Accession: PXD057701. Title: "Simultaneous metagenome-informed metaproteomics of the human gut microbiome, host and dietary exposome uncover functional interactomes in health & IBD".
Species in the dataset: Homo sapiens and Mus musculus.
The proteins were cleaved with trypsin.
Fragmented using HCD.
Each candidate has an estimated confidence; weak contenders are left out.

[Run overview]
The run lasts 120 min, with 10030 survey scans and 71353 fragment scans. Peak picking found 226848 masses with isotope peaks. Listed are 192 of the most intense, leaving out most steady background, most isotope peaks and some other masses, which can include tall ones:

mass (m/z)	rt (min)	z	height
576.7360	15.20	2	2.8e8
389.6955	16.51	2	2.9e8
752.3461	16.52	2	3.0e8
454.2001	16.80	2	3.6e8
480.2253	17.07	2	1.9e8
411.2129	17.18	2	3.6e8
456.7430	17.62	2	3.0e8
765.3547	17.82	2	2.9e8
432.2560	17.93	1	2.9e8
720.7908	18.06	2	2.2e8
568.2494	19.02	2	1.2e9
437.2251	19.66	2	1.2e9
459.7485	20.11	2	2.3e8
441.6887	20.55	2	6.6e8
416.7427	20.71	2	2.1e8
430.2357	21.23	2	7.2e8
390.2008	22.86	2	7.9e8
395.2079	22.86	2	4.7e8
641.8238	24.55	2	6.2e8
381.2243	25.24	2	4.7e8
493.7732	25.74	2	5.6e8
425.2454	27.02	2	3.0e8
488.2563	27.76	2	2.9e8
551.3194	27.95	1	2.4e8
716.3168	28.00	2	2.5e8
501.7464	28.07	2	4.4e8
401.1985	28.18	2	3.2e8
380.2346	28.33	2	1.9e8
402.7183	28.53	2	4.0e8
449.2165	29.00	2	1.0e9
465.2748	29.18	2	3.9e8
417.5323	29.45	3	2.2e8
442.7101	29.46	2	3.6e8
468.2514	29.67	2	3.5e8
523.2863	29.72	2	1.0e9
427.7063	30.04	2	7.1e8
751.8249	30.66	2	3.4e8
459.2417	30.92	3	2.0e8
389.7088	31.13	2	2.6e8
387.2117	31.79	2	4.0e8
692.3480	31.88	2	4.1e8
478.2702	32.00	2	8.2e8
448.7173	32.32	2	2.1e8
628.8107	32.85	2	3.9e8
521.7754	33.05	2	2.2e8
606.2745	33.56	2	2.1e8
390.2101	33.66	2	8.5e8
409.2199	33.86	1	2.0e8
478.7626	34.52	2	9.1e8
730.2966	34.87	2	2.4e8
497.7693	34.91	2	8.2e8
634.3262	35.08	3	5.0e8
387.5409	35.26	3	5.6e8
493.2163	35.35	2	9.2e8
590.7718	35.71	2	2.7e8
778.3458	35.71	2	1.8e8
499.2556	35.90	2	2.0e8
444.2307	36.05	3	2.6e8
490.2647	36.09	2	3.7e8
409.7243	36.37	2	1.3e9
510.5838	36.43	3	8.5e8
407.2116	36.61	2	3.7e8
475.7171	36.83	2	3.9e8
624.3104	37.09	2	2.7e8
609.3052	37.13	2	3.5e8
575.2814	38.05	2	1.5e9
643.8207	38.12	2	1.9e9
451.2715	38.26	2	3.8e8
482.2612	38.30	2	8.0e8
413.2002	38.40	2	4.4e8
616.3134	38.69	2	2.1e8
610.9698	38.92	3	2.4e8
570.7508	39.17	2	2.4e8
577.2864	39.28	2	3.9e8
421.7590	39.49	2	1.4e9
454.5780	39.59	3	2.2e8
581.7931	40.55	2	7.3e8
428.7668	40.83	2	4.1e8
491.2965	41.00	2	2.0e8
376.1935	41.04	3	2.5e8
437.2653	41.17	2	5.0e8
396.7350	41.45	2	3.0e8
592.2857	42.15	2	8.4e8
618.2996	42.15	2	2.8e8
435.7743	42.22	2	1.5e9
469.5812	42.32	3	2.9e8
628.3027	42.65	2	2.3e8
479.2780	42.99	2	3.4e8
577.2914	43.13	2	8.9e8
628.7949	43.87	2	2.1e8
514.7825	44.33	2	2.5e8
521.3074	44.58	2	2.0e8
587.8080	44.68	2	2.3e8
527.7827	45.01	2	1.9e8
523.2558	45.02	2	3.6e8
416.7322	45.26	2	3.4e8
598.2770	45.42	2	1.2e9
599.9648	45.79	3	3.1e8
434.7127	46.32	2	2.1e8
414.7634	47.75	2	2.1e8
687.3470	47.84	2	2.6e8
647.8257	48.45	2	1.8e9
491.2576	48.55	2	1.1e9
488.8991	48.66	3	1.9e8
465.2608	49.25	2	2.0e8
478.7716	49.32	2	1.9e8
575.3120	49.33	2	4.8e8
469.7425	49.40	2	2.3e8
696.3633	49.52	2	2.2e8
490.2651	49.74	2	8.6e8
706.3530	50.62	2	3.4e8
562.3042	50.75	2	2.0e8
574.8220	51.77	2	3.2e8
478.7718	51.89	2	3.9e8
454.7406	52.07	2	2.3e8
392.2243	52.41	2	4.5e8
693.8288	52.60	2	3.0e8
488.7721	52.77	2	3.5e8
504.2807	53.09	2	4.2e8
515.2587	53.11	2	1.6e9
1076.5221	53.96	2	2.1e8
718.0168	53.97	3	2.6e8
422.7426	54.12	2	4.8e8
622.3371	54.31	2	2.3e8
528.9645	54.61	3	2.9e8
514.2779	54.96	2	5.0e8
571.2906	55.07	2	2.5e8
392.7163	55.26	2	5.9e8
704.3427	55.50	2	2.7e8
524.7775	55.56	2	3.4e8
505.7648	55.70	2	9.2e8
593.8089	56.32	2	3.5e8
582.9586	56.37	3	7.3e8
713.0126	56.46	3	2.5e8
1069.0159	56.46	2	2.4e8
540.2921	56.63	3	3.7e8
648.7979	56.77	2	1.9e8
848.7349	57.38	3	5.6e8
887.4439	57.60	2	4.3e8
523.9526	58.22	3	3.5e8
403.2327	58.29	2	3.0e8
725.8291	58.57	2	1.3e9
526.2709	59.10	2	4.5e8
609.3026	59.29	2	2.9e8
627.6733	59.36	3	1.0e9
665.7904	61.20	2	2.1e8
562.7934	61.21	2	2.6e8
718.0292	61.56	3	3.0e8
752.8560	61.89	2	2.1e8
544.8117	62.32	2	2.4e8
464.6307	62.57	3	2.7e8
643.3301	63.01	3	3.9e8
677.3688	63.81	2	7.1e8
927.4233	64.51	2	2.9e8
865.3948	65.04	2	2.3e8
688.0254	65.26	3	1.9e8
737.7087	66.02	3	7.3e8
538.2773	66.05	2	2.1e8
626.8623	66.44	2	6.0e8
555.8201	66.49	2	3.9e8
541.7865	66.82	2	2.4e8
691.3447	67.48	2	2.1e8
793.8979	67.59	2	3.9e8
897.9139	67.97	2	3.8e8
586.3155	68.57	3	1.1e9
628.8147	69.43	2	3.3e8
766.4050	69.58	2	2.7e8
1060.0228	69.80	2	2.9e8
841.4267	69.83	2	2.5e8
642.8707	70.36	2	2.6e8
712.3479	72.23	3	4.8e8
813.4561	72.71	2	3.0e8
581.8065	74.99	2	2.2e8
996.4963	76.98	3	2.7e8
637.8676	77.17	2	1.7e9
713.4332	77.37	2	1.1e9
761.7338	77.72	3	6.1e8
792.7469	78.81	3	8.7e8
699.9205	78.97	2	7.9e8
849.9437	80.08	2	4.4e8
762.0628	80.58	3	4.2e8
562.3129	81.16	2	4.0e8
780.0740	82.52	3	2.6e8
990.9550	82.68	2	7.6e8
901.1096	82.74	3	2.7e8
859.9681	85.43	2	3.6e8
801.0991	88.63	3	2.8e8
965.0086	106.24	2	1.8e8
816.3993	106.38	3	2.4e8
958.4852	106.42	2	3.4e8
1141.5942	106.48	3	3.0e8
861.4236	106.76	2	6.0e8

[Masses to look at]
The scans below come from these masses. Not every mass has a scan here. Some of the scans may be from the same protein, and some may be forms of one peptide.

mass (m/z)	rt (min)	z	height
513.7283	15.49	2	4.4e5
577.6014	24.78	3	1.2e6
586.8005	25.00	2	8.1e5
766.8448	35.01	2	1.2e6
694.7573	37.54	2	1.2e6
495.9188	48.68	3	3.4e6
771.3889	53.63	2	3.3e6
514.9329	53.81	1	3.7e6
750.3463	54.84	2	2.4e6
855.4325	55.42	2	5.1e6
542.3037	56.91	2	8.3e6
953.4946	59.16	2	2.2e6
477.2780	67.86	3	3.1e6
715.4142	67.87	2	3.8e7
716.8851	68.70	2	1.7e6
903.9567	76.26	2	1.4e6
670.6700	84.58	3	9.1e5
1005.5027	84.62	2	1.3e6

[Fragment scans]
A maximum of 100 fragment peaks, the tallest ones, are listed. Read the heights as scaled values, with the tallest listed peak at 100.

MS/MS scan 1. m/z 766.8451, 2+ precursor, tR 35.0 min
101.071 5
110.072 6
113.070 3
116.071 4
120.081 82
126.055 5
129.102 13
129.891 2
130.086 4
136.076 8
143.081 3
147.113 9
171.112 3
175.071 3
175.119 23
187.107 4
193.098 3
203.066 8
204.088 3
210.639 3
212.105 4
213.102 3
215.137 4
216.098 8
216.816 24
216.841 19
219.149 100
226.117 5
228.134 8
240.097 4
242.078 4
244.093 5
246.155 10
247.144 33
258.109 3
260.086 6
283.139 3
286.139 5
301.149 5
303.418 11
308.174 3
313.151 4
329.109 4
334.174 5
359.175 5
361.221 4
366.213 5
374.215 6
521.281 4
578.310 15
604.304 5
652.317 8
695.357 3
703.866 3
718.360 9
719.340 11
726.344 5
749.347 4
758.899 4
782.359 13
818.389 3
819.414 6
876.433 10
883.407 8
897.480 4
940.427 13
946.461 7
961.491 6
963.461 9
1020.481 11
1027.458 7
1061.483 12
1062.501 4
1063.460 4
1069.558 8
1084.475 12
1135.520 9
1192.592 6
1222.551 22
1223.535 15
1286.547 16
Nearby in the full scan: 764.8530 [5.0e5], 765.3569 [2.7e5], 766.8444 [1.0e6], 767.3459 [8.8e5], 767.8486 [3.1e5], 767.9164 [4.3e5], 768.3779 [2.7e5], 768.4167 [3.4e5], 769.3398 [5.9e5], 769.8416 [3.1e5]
Ions assigned: 101.071: immonium Q; 120.081: immonium F; 175.071: internal SD-CO; 175.119: y1; 187.107: internal VS; 203.066: internal SD; 216.098: internal GTG; 219.149: a2; 242.078: internal SDG-H2O; 246.155: y2; 247.144: b2; 260.086: internal SDG; 334.174: b3; 374.215: y3; 521.281: y4; 578.310: y5; 718.360: y7-CH4SO; 782.359: y7; 876.433: y9-CH4SO; 883.407: y8; 940.427: y9; 963.461: y10-CH4SO; 1020.481: y11-CH4SO; 1027.458: y10; 1084.475: y11; 1223.535: b13-CH4SO; 1286.547: y13
Peptide call: FVSDGSGTGM[+15.9949]GFQAR
Est. probability: 0.99

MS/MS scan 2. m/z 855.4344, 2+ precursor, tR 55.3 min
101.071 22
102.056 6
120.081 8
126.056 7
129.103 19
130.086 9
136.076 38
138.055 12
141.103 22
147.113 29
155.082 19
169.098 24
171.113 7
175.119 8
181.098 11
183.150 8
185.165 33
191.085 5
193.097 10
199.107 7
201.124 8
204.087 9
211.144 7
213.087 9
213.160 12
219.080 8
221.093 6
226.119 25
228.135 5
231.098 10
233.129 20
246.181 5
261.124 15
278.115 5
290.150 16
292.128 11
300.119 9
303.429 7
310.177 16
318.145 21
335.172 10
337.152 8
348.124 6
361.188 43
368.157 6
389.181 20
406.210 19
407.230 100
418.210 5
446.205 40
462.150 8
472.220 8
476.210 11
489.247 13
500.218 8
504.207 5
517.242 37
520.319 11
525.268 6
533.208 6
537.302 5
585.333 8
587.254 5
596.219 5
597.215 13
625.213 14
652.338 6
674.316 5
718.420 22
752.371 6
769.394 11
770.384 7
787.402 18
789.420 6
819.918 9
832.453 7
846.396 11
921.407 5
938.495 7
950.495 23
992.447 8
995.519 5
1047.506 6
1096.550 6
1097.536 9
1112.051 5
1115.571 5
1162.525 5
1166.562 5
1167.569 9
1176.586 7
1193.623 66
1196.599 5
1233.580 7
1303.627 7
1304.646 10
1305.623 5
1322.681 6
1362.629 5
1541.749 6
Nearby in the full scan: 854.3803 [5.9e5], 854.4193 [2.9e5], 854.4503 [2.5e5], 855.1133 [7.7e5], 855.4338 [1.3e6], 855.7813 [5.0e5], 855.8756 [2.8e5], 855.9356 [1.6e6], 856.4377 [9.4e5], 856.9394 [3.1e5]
Ions assigned: 101.071: immonium Q; 129.103: y1-H2O; 130.086: y1-NH3; 136.076: immonium Y; 141.103: a2; 147.113: y1; 169.098: b2; 226.119: b3; 310.177: y2; 318.145: internal PGY; 361.188: a4; 389.181: b4; 407.230: y3; 446.205: internal PGYQ; 489.247: a5; 500.218: b5-NH3; 517.242: b5; 520.319: y4; 652.338: y11-H2O^2; 674.316: internal PTYNPT; 718.420: y6; 819.918: y14^2; 832.453: y7; 992.447: b9; 995.519: y8; 1176.586: y10-NH3; 1193.623: y10; 1303.627: b12; 1304.646: y11-NH3; 1541.749: y13
Peptide call: APGYQPTYNPTLPYK
Est. probability: 0.99

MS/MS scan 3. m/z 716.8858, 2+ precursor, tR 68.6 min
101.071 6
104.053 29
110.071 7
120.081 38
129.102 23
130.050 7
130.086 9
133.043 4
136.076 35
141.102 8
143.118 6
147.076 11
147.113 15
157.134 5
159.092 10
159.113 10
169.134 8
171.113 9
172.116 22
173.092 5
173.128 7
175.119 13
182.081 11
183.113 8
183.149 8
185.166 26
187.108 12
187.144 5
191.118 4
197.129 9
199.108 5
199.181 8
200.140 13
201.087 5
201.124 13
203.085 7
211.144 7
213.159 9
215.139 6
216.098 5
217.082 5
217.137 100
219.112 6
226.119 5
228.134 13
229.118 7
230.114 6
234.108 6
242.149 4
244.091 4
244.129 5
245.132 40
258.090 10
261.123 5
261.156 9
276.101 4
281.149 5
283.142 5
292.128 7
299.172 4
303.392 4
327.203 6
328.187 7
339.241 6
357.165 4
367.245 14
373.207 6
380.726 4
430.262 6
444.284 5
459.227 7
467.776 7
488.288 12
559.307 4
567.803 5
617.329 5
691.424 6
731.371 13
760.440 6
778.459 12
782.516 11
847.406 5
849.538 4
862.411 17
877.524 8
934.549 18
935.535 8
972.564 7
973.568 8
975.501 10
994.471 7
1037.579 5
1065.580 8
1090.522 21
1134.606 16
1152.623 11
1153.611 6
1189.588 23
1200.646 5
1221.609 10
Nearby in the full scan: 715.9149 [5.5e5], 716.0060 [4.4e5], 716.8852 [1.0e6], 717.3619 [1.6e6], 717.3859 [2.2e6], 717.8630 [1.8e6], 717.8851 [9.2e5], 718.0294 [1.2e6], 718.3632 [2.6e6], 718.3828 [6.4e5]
Ions assigned: 104.053: immonium M; 136.076: immonium Y; 182.081: y1; 281.149: y2; 367.245: b3; 380.726: b8-H2O^2; 430.262: b9-H2O^2; 467.776: b10^2; 567.803: b12-H2O^2; 691.424: b7; 760.440: b8-H2O; 778.459: b8; 877.524: b9; 934.549: b10; 1065.580: b11; 1134.606: b12-H2O; 1152.623: b12
Peptide call: RPIPGGLSVGMSVY
Est. probability: 0.99

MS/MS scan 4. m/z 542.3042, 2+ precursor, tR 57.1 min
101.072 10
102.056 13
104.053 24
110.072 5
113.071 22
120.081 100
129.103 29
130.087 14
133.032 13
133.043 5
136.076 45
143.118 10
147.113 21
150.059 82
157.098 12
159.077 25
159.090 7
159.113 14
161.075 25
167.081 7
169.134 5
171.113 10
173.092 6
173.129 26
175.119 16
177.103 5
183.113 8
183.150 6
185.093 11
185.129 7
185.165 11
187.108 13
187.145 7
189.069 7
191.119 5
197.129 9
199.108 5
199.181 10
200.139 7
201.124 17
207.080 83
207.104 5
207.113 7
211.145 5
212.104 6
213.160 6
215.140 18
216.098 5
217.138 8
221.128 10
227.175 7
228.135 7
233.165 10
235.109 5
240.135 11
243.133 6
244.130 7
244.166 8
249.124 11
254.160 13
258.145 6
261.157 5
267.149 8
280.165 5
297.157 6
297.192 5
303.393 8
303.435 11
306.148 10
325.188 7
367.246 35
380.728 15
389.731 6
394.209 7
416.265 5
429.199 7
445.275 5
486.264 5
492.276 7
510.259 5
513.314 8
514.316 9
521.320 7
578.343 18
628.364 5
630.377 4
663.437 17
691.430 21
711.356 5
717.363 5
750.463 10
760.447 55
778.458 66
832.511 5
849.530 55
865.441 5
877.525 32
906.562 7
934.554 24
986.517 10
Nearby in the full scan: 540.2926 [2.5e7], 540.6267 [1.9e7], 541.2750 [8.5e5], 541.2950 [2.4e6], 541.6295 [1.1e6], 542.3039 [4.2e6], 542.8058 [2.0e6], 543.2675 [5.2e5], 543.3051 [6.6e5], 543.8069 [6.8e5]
Compared with scan 3, this peptide measures about 349.16 Da lighter. Shared peaks include scan 3's b3, b7, b8, b9 and b10.
Ions assigned: 104.053: immonium M; 150.059: y1; 189.069: y2-H2O; 207.080: y2; 212.104: internal PGG; 228.135: internal GGL; 240.135: internal GLS-H2O; 244.130: internal SVG; 254.160: b2; 258.145: internal GLS; 306.148: y3; 325.188: internal IPGG; 367.246: b3; 380.728: b8-H2O^2; 389.731: b8^2; 521.320: b5; 578.343: b6; 691.430: b7; 717.363: y8; 750.463: a8; 760.447: b8-H2O; 778.458: b8; 849.530: a9; 877.525: b9; 934.554: b10
Peptide call: RPIPGGLSVGM
Est. probability: 0.99

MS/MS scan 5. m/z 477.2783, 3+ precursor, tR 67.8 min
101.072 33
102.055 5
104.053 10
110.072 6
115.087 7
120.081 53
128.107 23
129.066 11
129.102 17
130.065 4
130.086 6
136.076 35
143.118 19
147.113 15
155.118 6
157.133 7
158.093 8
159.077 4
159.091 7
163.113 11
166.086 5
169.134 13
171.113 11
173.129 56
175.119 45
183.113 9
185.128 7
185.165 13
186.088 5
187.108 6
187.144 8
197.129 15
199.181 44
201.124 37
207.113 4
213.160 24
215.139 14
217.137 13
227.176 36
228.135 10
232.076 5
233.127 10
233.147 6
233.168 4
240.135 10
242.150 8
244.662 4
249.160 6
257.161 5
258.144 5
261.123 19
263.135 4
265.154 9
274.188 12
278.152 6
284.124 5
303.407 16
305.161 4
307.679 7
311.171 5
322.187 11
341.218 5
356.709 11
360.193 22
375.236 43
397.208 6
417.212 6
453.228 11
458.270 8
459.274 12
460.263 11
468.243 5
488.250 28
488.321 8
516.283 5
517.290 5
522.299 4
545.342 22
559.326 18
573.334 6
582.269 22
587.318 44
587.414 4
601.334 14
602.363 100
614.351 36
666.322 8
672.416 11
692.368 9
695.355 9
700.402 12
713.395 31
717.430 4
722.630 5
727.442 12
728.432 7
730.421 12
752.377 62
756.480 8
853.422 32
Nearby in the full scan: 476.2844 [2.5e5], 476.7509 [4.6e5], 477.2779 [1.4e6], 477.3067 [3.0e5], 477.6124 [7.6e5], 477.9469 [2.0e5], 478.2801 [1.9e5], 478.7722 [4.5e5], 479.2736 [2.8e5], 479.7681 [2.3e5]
Ions assigned: 101.072: immonium Q; 136.076: immonium Y; 158.093: y1-NH3; 169.134: a2; 175.119: y1; 197.129: b2; 228.135: internal VGA; 242.150: internal GAL; 244.662: y4^2; 257.161: y2-NH3; 274.188: y2; 341.218: internal VGAL; 356.709: y7-H2O^2; 360.193: b3; 375.236: y3; 417.212: internal PYVG; 488.250: internal PYVGA; 488.321: y4; 516.283: b5; 545.342: y5; 559.326: a6; 587.318: b6; 601.334: internal PYVGAL; 602.363: y6; 700.402: b7; 713.395: y7-NH3; 730.421: y7
Peptide call: VPYVGALQGGLTVR
Est. probability: 0.99

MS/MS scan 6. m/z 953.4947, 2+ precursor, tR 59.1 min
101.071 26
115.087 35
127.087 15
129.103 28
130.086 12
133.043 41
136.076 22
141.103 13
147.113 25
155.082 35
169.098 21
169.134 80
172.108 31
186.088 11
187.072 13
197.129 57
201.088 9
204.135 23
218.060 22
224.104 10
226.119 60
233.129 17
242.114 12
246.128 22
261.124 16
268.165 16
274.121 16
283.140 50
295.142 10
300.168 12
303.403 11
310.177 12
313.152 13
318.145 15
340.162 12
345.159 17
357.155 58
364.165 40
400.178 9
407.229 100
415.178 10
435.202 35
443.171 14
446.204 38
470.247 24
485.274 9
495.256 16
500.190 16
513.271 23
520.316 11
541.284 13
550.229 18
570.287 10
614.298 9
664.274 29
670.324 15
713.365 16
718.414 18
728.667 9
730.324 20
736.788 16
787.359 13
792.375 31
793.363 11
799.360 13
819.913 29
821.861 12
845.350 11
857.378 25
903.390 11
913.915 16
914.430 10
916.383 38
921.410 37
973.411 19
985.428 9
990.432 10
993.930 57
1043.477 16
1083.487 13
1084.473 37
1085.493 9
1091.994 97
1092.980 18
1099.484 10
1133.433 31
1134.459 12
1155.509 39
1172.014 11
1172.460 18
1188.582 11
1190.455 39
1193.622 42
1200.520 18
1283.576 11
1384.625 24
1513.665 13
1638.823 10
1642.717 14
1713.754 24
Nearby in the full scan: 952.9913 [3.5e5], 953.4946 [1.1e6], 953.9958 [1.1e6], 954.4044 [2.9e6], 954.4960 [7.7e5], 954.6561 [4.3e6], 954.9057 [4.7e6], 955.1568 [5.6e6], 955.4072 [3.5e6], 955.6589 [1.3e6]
Relative to scan 2, this peptide measures about 196.12 Da heavier. Shared peaks include that scan's y1, y2, y3, y4, y6, y10 and y14^2. Moved by the same mass: scan 2's b5 to 713.365 (b7 here), b9 to 1188.582 (b11 here).
Ions assigned: 101.071: immonium Q; 129.103: y1-H2O; 130.086: y1-NH3; 136.076: immonium Y; 147.113: y1; 169.134: a2; 197.129: b2; 226.119: internal APG; 268.165: b3; 295.142: internal NPT-H2O; 310.177: y2; 313.152: internal NPT; 318.145: internal PGY; 407.229: y3; 446.204: internal PGYQ; 520.316: y4; 614.298: internal PAPGYQ; 713.365: b7; 718.414: y6; 819.913: y14^2; 1188.582: b11; 1193.622: y10; 1638.823: y14
Peptide call: VPAPGYQPTYNPTLPYK
Est. probability: 0.99

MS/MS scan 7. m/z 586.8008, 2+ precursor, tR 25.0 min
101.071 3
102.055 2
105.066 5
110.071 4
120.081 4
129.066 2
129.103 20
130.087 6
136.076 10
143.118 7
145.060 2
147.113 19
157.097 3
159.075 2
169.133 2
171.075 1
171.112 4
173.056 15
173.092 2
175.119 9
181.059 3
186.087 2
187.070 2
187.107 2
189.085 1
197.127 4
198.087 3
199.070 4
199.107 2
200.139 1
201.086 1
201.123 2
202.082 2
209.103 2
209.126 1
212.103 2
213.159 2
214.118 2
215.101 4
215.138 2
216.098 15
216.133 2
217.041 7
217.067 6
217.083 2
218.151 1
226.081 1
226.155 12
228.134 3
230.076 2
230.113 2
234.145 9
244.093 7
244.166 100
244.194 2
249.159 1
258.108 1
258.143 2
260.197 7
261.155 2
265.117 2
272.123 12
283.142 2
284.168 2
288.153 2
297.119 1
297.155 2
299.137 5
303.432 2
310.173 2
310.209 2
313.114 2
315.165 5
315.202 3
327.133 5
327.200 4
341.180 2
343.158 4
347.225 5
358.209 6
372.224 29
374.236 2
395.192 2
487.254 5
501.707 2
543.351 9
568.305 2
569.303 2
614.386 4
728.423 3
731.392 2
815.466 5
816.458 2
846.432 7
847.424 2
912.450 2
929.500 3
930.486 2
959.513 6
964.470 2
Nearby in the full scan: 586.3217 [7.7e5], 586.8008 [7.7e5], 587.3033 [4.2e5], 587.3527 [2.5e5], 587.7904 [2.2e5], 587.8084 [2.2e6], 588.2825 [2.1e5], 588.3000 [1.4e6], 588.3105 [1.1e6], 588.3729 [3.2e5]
Ions assigned: 129.103: y1-H2O; 130.087: y1-NH3; 145.060: a2; 147.113: y1; 173.056: b2; 216.098: a3; 216.133: y2-H2O; 226.081: b3-H2O; 234.145: y2; 244.093: b3; 283.142: internal NAP; 347.225: y3; 543.351: y5; 614.386: y6; 728.423: y7; 815.466: y8; 929.500: y9
Peptide call: DGANSNAPVLSK
Est. probability: 0.99

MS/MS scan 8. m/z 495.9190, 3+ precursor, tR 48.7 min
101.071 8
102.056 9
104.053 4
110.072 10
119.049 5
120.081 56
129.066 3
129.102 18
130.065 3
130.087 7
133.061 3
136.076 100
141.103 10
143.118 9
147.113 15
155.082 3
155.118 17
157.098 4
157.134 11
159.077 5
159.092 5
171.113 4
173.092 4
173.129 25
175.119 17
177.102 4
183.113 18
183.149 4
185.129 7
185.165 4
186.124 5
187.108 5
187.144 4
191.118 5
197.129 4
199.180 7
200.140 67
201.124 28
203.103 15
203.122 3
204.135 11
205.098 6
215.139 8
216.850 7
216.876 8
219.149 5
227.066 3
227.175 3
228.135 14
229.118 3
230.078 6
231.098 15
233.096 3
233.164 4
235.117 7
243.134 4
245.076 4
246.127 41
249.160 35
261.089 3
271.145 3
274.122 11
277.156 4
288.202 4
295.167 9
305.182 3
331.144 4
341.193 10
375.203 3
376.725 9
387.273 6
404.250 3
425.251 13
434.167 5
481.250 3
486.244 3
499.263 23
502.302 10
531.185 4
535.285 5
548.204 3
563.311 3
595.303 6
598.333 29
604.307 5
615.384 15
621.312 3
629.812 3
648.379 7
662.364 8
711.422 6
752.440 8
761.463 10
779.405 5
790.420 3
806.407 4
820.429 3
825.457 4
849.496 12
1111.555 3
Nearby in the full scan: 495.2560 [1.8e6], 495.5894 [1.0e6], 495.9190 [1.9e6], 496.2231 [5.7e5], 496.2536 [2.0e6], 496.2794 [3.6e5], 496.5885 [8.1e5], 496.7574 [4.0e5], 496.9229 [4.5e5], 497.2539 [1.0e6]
Ions assigned: 110.072: immonium H; 120.081: immonium F; 129.102: y1-H2O; 130.087: y1-NH3; 147.113: y1; 186.124: y2-H2O; 187.108: y2-NH3; 200.140: a2; 204.135: y2; 228.135: b2; 341.193: y3; 375.203: b3; 434.167: internal FGND; 481.250: y5-H2O; 499.263: y5; 598.333: y6; 629.812: y12^2; 711.422: y7; 825.457: y8; 1111.555: y11
Peptide call: NIFGNDNIVGTHGK
Est. probability: 0.99

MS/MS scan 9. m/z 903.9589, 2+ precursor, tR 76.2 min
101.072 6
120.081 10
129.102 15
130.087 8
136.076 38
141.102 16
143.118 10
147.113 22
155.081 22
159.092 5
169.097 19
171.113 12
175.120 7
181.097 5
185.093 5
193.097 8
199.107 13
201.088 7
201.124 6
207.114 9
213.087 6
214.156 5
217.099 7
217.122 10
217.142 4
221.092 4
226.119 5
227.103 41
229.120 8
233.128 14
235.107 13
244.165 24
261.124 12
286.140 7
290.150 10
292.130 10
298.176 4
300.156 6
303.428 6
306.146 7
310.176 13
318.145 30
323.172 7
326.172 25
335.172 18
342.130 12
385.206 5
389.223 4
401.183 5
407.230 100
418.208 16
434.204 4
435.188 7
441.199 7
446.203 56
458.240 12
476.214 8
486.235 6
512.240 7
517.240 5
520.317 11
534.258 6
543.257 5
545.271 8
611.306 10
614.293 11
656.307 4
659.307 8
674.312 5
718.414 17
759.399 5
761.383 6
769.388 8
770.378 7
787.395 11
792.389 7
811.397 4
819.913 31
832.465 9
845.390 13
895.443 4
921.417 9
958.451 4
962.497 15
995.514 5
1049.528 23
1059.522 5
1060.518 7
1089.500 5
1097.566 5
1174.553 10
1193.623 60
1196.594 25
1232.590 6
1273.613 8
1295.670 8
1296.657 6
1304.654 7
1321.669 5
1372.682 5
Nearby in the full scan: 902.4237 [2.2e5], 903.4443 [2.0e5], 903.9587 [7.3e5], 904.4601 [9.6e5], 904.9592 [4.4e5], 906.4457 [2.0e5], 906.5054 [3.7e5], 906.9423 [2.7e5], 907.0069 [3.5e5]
Compared with scan 2, this peptide measures about 97.05 Da heavier. Recurring here: that scan's y2, y3, y4, y6, y7, y8, y10 and y14^2. Shifted by that mass: that scan's b3 to 323.172 (b4 here), b4 to 486.235 (b5 here), b5 to 614.293 (b6 here), b9 to 1089.500 (b10 here).
Ions assigned: 101.072: immonium Q; 129.102: y1-H2O; 130.087: y1-NH3; 136.076: immonium Y; 141.102: a2; 147.113: y1; 169.097: b2; 226.119: internal APG; 310.176: y2; 318.145: internal PGY; 323.172: b4; 407.230: y3; 446.203: internal PGYQ; 458.240: a5; 476.214: internal PTYN; 486.235: b5; 520.317: y4; 543.257: internal PGYQP; 614.293: b6; 674.312: internal PTYNPT; 718.414: y6; 811.397: y14-NH3^2; 819.913: y14^2; 832.465: y7; 895.443: p-NH3^2; 995.514: y8; 1089.500: b10; 1193.623: y10; 1304.654: y11-NH3; 1321.669: y11
Peptide call: PAPGYQPTYNPTLPYK
Est. probability: 0.99

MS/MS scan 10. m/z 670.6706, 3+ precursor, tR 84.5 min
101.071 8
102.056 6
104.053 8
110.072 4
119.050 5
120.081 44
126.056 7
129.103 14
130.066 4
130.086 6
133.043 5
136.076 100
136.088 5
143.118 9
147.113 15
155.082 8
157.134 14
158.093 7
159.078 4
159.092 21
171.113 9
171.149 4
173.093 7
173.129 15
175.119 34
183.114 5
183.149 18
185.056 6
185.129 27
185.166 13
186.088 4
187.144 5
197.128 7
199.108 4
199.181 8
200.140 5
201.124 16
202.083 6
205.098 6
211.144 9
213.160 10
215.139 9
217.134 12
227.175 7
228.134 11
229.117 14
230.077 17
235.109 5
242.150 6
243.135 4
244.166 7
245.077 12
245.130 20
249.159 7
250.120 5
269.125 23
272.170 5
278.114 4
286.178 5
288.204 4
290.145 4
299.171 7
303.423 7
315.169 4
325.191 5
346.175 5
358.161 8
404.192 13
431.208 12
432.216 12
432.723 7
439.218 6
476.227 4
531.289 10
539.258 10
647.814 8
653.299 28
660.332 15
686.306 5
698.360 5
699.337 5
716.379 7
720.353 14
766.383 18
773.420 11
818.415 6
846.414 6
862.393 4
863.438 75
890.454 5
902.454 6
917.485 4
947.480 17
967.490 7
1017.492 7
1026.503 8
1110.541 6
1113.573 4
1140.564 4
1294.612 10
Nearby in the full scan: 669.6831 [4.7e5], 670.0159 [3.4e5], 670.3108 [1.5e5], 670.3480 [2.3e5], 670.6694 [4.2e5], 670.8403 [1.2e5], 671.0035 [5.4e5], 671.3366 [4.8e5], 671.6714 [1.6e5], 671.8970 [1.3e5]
Ions assigned: 120.081: immonium F; 136.076: immonium Y; 155.082: internal PG; 157.134: a2; 158.093: y1-NH3; 159.092: immonium W; 171.113: internal TP-CO; 173.093: internal AT; 175.119: y1; 183.149: internal PL-CO; 185.129: b2; 199.108: internal TP; 200.140: internal LN-CO; 202.083: internal NS; 211.144: internal PL; 217.134: internal PF-CO; 228.134: internal LN; 245.130: internal PF; 250.120: internal NY-CO; 269.125: internal PGN; 278.114: internal NY; 286.178: b3; 315.169: internal LNS; 346.175: internal TPF; 431.208: internal PFW; 539.258: y4; 647.814: y11^2; 653.299: y5; 698.360: b6-H2O; 716.379: b6; 766.383: y6; 846.414: y7-NH3; 863.438: y7; 1026.503: y8; 1294.612: y11
Peptide call: IATPFWPGNYPLNSNYR
Est. probability: 0.99

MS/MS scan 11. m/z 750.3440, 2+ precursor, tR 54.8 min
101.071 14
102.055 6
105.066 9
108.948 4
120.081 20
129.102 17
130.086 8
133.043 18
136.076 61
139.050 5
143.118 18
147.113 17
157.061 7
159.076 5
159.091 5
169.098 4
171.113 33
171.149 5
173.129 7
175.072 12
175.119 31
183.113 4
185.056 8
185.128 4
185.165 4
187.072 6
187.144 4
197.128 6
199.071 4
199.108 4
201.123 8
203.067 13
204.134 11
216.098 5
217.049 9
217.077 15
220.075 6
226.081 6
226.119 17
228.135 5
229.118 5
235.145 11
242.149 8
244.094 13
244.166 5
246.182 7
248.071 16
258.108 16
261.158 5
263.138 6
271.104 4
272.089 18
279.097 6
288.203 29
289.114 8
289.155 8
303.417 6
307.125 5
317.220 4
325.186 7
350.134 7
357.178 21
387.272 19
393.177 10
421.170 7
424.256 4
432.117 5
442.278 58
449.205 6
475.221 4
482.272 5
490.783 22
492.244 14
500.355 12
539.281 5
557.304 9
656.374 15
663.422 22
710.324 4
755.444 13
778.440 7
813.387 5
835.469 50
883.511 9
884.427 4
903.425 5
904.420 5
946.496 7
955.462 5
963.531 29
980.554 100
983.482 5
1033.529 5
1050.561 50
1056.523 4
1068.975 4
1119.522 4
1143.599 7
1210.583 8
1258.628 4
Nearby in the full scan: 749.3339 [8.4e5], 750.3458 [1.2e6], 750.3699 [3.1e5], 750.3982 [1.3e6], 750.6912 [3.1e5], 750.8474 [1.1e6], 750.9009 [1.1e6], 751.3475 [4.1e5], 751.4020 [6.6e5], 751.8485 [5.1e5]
Ions assigned: 101.071: immonium Q; 133.043: immonium C(cam); 136.076: immonium Y; 175.072: a2; 175.119: y1; 185.056: b2-H2O; 203.067: b2; 272.089: b3-H2O; 288.203: y2; 387.272: y3; 432.117: b4-H2O; 449.205: internal GDYL; 482.272: y8^2; 500.355: y4; 663.422: y5; 778.440: y6; 835.469: y7; 946.496: y8-NH3; 963.531: y8; 1033.529: y9-NH3; 1050.561: y9; 1210.583: y10
Peptide call: DSSC[+57.0215]SQGDYLVLR
Est. probability: 0.99

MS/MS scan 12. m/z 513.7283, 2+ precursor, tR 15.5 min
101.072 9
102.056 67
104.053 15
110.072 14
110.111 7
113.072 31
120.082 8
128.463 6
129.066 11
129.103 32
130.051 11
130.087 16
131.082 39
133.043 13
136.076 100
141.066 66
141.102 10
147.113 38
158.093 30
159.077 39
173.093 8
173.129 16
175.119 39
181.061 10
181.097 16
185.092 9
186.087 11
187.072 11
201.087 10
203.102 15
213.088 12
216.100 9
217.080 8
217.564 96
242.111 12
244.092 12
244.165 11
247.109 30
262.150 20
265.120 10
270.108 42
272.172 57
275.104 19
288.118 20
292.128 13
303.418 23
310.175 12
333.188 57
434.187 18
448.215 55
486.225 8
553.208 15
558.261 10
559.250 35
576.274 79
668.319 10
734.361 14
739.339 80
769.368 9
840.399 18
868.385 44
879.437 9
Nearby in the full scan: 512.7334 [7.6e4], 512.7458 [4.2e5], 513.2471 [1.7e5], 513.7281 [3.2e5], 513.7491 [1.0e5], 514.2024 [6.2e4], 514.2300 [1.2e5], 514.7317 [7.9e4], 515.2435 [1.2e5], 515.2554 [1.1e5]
Ions assigned: 101.072: immonium Q; 102.056: immonium E; 131.082: a2; 136.076: immonium Y; 141.066: b2-H2O; 158.093: y1-NH3; 159.077: b2; 175.119: y1; 187.072: internal DA; 216.100: y4-NH3^2; 244.092: internal QD; 262.150: y2; 270.108: b3-H2O; 288.118: b3; 292.128: internal YQ; 333.188: y3; 448.215: y4; 558.261: y5-H2O; 559.250: y5-NH3; 576.274: y5; 739.339: y6; 868.385: y7
Peptide call: GTEYQDASR
Est. probability: 0.99

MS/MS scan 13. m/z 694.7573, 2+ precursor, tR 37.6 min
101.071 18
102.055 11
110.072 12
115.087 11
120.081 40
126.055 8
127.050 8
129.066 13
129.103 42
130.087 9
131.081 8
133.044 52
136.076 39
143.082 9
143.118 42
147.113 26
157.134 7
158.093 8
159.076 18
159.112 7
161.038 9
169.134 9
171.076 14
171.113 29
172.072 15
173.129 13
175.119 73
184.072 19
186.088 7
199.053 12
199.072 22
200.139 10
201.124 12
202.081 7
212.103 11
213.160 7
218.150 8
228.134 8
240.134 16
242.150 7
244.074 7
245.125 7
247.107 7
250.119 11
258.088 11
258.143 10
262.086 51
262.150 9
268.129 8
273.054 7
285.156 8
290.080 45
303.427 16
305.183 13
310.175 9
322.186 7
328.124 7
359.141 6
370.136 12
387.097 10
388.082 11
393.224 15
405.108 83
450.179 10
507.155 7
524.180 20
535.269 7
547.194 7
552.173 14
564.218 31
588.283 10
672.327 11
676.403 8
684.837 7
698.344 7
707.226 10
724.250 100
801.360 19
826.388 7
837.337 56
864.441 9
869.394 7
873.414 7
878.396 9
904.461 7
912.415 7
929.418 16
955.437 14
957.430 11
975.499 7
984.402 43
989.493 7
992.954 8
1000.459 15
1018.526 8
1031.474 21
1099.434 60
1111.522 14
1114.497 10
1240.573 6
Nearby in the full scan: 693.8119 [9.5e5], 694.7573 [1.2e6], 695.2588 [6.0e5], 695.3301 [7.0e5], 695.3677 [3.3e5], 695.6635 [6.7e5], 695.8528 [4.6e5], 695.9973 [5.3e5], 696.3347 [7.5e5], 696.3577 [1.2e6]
Ions assigned: 102.055: immonium E; 120.081: immonium F; 133.044: a1; 158.093: y1-NH3; 175.119: y1; 262.086: a2; 290.080: b2; 387.097: b3-H2O; 405.108: b3; 450.179: y3; 524.180: a4; 547.194: y4-NH3; 552.173: b4; 564.218: y4; 707.226: y5-NH3; 724.250: y5; 837.337: y6; 984.402: y7; 1099.434: y8
Peptide call: C[+57.0215]EDFIC[+57.0215]NC[+57.0215]DR
Est. probability: 0.99

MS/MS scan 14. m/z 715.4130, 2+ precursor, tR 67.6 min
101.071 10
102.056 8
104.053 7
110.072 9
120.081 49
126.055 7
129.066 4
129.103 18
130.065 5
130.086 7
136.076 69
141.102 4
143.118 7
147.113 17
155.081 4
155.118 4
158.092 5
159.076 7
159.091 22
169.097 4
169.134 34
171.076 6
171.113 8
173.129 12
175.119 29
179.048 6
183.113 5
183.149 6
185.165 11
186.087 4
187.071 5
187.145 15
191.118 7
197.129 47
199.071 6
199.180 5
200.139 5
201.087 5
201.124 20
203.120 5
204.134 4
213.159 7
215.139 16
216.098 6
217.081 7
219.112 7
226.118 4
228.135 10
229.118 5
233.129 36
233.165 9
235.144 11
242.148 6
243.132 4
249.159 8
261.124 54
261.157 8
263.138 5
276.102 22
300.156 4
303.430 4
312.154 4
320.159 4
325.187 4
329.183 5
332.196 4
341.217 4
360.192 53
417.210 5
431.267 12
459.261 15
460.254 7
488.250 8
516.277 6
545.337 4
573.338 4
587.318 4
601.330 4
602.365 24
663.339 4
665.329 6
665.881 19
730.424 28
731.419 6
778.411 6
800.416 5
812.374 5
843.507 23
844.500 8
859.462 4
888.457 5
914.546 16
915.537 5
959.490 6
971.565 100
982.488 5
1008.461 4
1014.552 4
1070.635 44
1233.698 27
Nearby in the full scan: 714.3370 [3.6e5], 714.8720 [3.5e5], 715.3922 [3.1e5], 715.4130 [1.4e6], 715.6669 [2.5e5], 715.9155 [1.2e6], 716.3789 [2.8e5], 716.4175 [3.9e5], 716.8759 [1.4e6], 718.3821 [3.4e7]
Same neutral mass as scan 5, in a different charge state and at about the same time. The peaks in common include scan 5's b2, b3, b6, y1, y5, y6 and y7.
Ions assigned: 101.071: immonium Q; 129.066: internal GA; 136.076: immonium Y; 143.118: internal GL-CO; 158.092: y1-NH3; 169.134: a2; 171.113: internal GL; 173.129: internal TV-CO; 175.119: y1; 183.113: internal TV-H2O; 186.087: internal QG; 187.145: internal LT-CO; 197.129: b2; 201.124: internal TV; 215.139: internal LT; 228.135: internal VGA; 233.129: internal PY-CO; 235.144: internal YV-CO; 242.148: internal LQ; 261.124: internal PY; 263.138: internal YV; 320.159: internal YVG; 329.183: internal GGLT; 332.196: a3; 341.217: internal VGAL; 360.192: b3; 431.267: a4; 459.261: b4; 488.250: internal PYVGA; 545.337: y5; 587.318: b6; 602.365: y6; 665.881: y13^2; 730.424: y7; 843.507: y8; 914.546: y9; 971.565: y10; 1070.635: y11; 1233.698: y12
Peptide call: VPYVGALQGGLTVR
Est. probability: 0.99

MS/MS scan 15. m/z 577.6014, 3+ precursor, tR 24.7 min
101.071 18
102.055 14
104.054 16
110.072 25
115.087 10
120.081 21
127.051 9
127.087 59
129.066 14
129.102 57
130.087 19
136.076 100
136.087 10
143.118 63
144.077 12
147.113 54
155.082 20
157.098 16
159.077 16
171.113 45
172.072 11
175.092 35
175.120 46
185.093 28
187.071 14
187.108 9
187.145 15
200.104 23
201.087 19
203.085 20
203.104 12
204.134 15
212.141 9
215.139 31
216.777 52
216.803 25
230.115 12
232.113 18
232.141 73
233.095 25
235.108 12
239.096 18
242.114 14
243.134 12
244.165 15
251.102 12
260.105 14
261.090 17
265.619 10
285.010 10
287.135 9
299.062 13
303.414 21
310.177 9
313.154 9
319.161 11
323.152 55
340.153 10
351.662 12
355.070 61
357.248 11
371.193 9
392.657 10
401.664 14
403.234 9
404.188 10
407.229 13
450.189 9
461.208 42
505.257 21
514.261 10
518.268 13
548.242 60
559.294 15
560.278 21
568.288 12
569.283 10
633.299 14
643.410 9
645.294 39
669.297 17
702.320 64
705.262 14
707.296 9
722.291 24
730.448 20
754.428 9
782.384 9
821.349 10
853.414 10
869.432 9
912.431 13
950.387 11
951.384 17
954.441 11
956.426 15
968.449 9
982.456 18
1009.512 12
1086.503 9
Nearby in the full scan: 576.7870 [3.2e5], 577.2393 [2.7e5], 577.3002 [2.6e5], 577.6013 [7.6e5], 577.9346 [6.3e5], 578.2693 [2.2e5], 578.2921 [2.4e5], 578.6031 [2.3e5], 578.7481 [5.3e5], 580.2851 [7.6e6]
Ions assigned: 110.072: immonium H; 144.077: a2; 172.072: b2; 175.120: y1; 232.141: y2; 242.114: internal GPS; 265.619: y6-H2O^2; 323.152: y7^2; 351.662: y8^2; 401.664: b8-NH3^2; 404.188: y4; 450.189: b9-NH3^2; 461.208: y5; 505.257: y11^2; 548.242: y6; 645.294: y7; 702.320: y8; 705.262: b7-NH3; 722.291: b7; 1009.512: y11; 1086.503: b11
Peptide call: NGPDNHSPPLGPSGGN[+0.9840]GR
Est. probability: 0.98

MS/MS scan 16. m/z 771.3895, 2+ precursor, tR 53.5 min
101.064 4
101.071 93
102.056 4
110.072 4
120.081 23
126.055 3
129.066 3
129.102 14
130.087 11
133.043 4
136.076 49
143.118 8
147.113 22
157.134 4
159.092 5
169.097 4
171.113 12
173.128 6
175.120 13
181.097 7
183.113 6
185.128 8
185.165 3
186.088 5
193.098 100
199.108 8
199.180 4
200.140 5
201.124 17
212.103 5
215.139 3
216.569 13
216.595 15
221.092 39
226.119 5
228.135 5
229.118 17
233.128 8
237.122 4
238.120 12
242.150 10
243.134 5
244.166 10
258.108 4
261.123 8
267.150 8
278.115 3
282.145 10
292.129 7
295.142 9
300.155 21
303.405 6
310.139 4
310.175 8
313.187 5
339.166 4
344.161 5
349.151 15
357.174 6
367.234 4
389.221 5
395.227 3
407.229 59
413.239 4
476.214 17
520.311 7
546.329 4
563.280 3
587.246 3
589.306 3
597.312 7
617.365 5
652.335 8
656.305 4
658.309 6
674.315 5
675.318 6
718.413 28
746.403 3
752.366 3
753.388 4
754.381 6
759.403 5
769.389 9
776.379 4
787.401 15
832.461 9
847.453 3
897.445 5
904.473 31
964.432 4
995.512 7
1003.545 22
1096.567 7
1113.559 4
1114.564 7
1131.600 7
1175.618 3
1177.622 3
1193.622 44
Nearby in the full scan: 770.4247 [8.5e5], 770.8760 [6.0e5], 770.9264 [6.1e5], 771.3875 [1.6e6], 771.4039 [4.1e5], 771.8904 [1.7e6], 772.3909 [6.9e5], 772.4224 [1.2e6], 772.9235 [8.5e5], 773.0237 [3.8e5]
Compared with scan 2, this peptide measures about 168.09 Da lighter. The peaks in common include that scan's y1, y2, y3, y4, y6, y7, y8 and y10. Moved by the same mass: scan 2's b4 to 221.092 (b2 here), b5 to 349.151 (b3 here).
Ions assigned: 101.071: immonium Q; 129.102: y1-H2O; 130.087: y1-NH3; 136.076: immonium Y; 147.113: y1; 193.098: a2; 221.092: b2; 310.175: y2; 349.151: b3; 389.221: y3-H2O; 407.229: y3; 476.214: internal PTYN; 520.311: y4; 597.312: y10^2; 652.335: y11-H2O^2; 674.315: internal PTYNPT; 718.413: y6; 832.461: y7; 995.512: y8; 1096.567: y9; 1175.618: y10-H2O; 1193.622: y10
Peptide call: GYQPTYNPTLPYK
Est. probability: 0.99

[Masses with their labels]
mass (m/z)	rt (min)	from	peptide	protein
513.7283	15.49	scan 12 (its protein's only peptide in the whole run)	GTEYQDASR	Slc30a10 (rests on one peptide)
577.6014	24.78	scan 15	NGPDNHSPPLGPSGGN[+0.9840]GR	Cubn
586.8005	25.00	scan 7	DGANSNAPVLSK	Cubn
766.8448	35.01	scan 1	FVSDGSGTGM[+15.9949]GFQAR	Cubn
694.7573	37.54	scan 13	C[+57.0215]EDFIC[+57.0215]NC[+57.0215]DR	Pla2g1b
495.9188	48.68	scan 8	NIFGNDNIVGTHGK	Cubn
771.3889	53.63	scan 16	GYQPTYNPTLPYK	Lgals4 (or a close relative)
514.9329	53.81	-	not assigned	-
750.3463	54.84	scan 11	DSSC[+57.0215]SQGDYLVLR	Cubn
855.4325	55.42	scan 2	APGYQPTYNPTLPYK	Lgals4 (or a close relative)
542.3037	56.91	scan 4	RPIPGGLSVGM	Lgals4 (or a close relative)
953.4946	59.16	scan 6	VPAPGYQPTYNPTLPYK	Lgals4 (or a close relative)
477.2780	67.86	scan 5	VPYVGALQGGLTVR	Lgals4
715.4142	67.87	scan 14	VPYVGALQGGLTVR	Lgals4
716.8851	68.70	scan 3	RPIPGGLSVGMSVY	Lgals4
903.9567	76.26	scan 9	PAPGYQPTYNPTLPYK	Lgals4 (or a close relative)
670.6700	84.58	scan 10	IATPFWPGNYPLNSNYR	Cubn
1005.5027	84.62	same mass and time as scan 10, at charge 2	IATPFWPGNYPLNSNYR	Cubn

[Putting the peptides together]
- Scans 1, 7, 8, 10, 11 and 15: 6 peptides of Cubilin (Cubn, Q9JLB4, Mus musculus). These scans cover residues 1832-1846, 1849-1879, 2144-2174 and 2284-2295 of its 3623 residues.
- Scans 2, 3, 4, 5, 6, 9, 14 and 16: 7 peptides of Galectin-4 (Lgals4, Q8K419, Mus musculus). These scans cover residues 4-34 and 196-209 of its 326 residues. 5 of the peptides could also come from a close relative.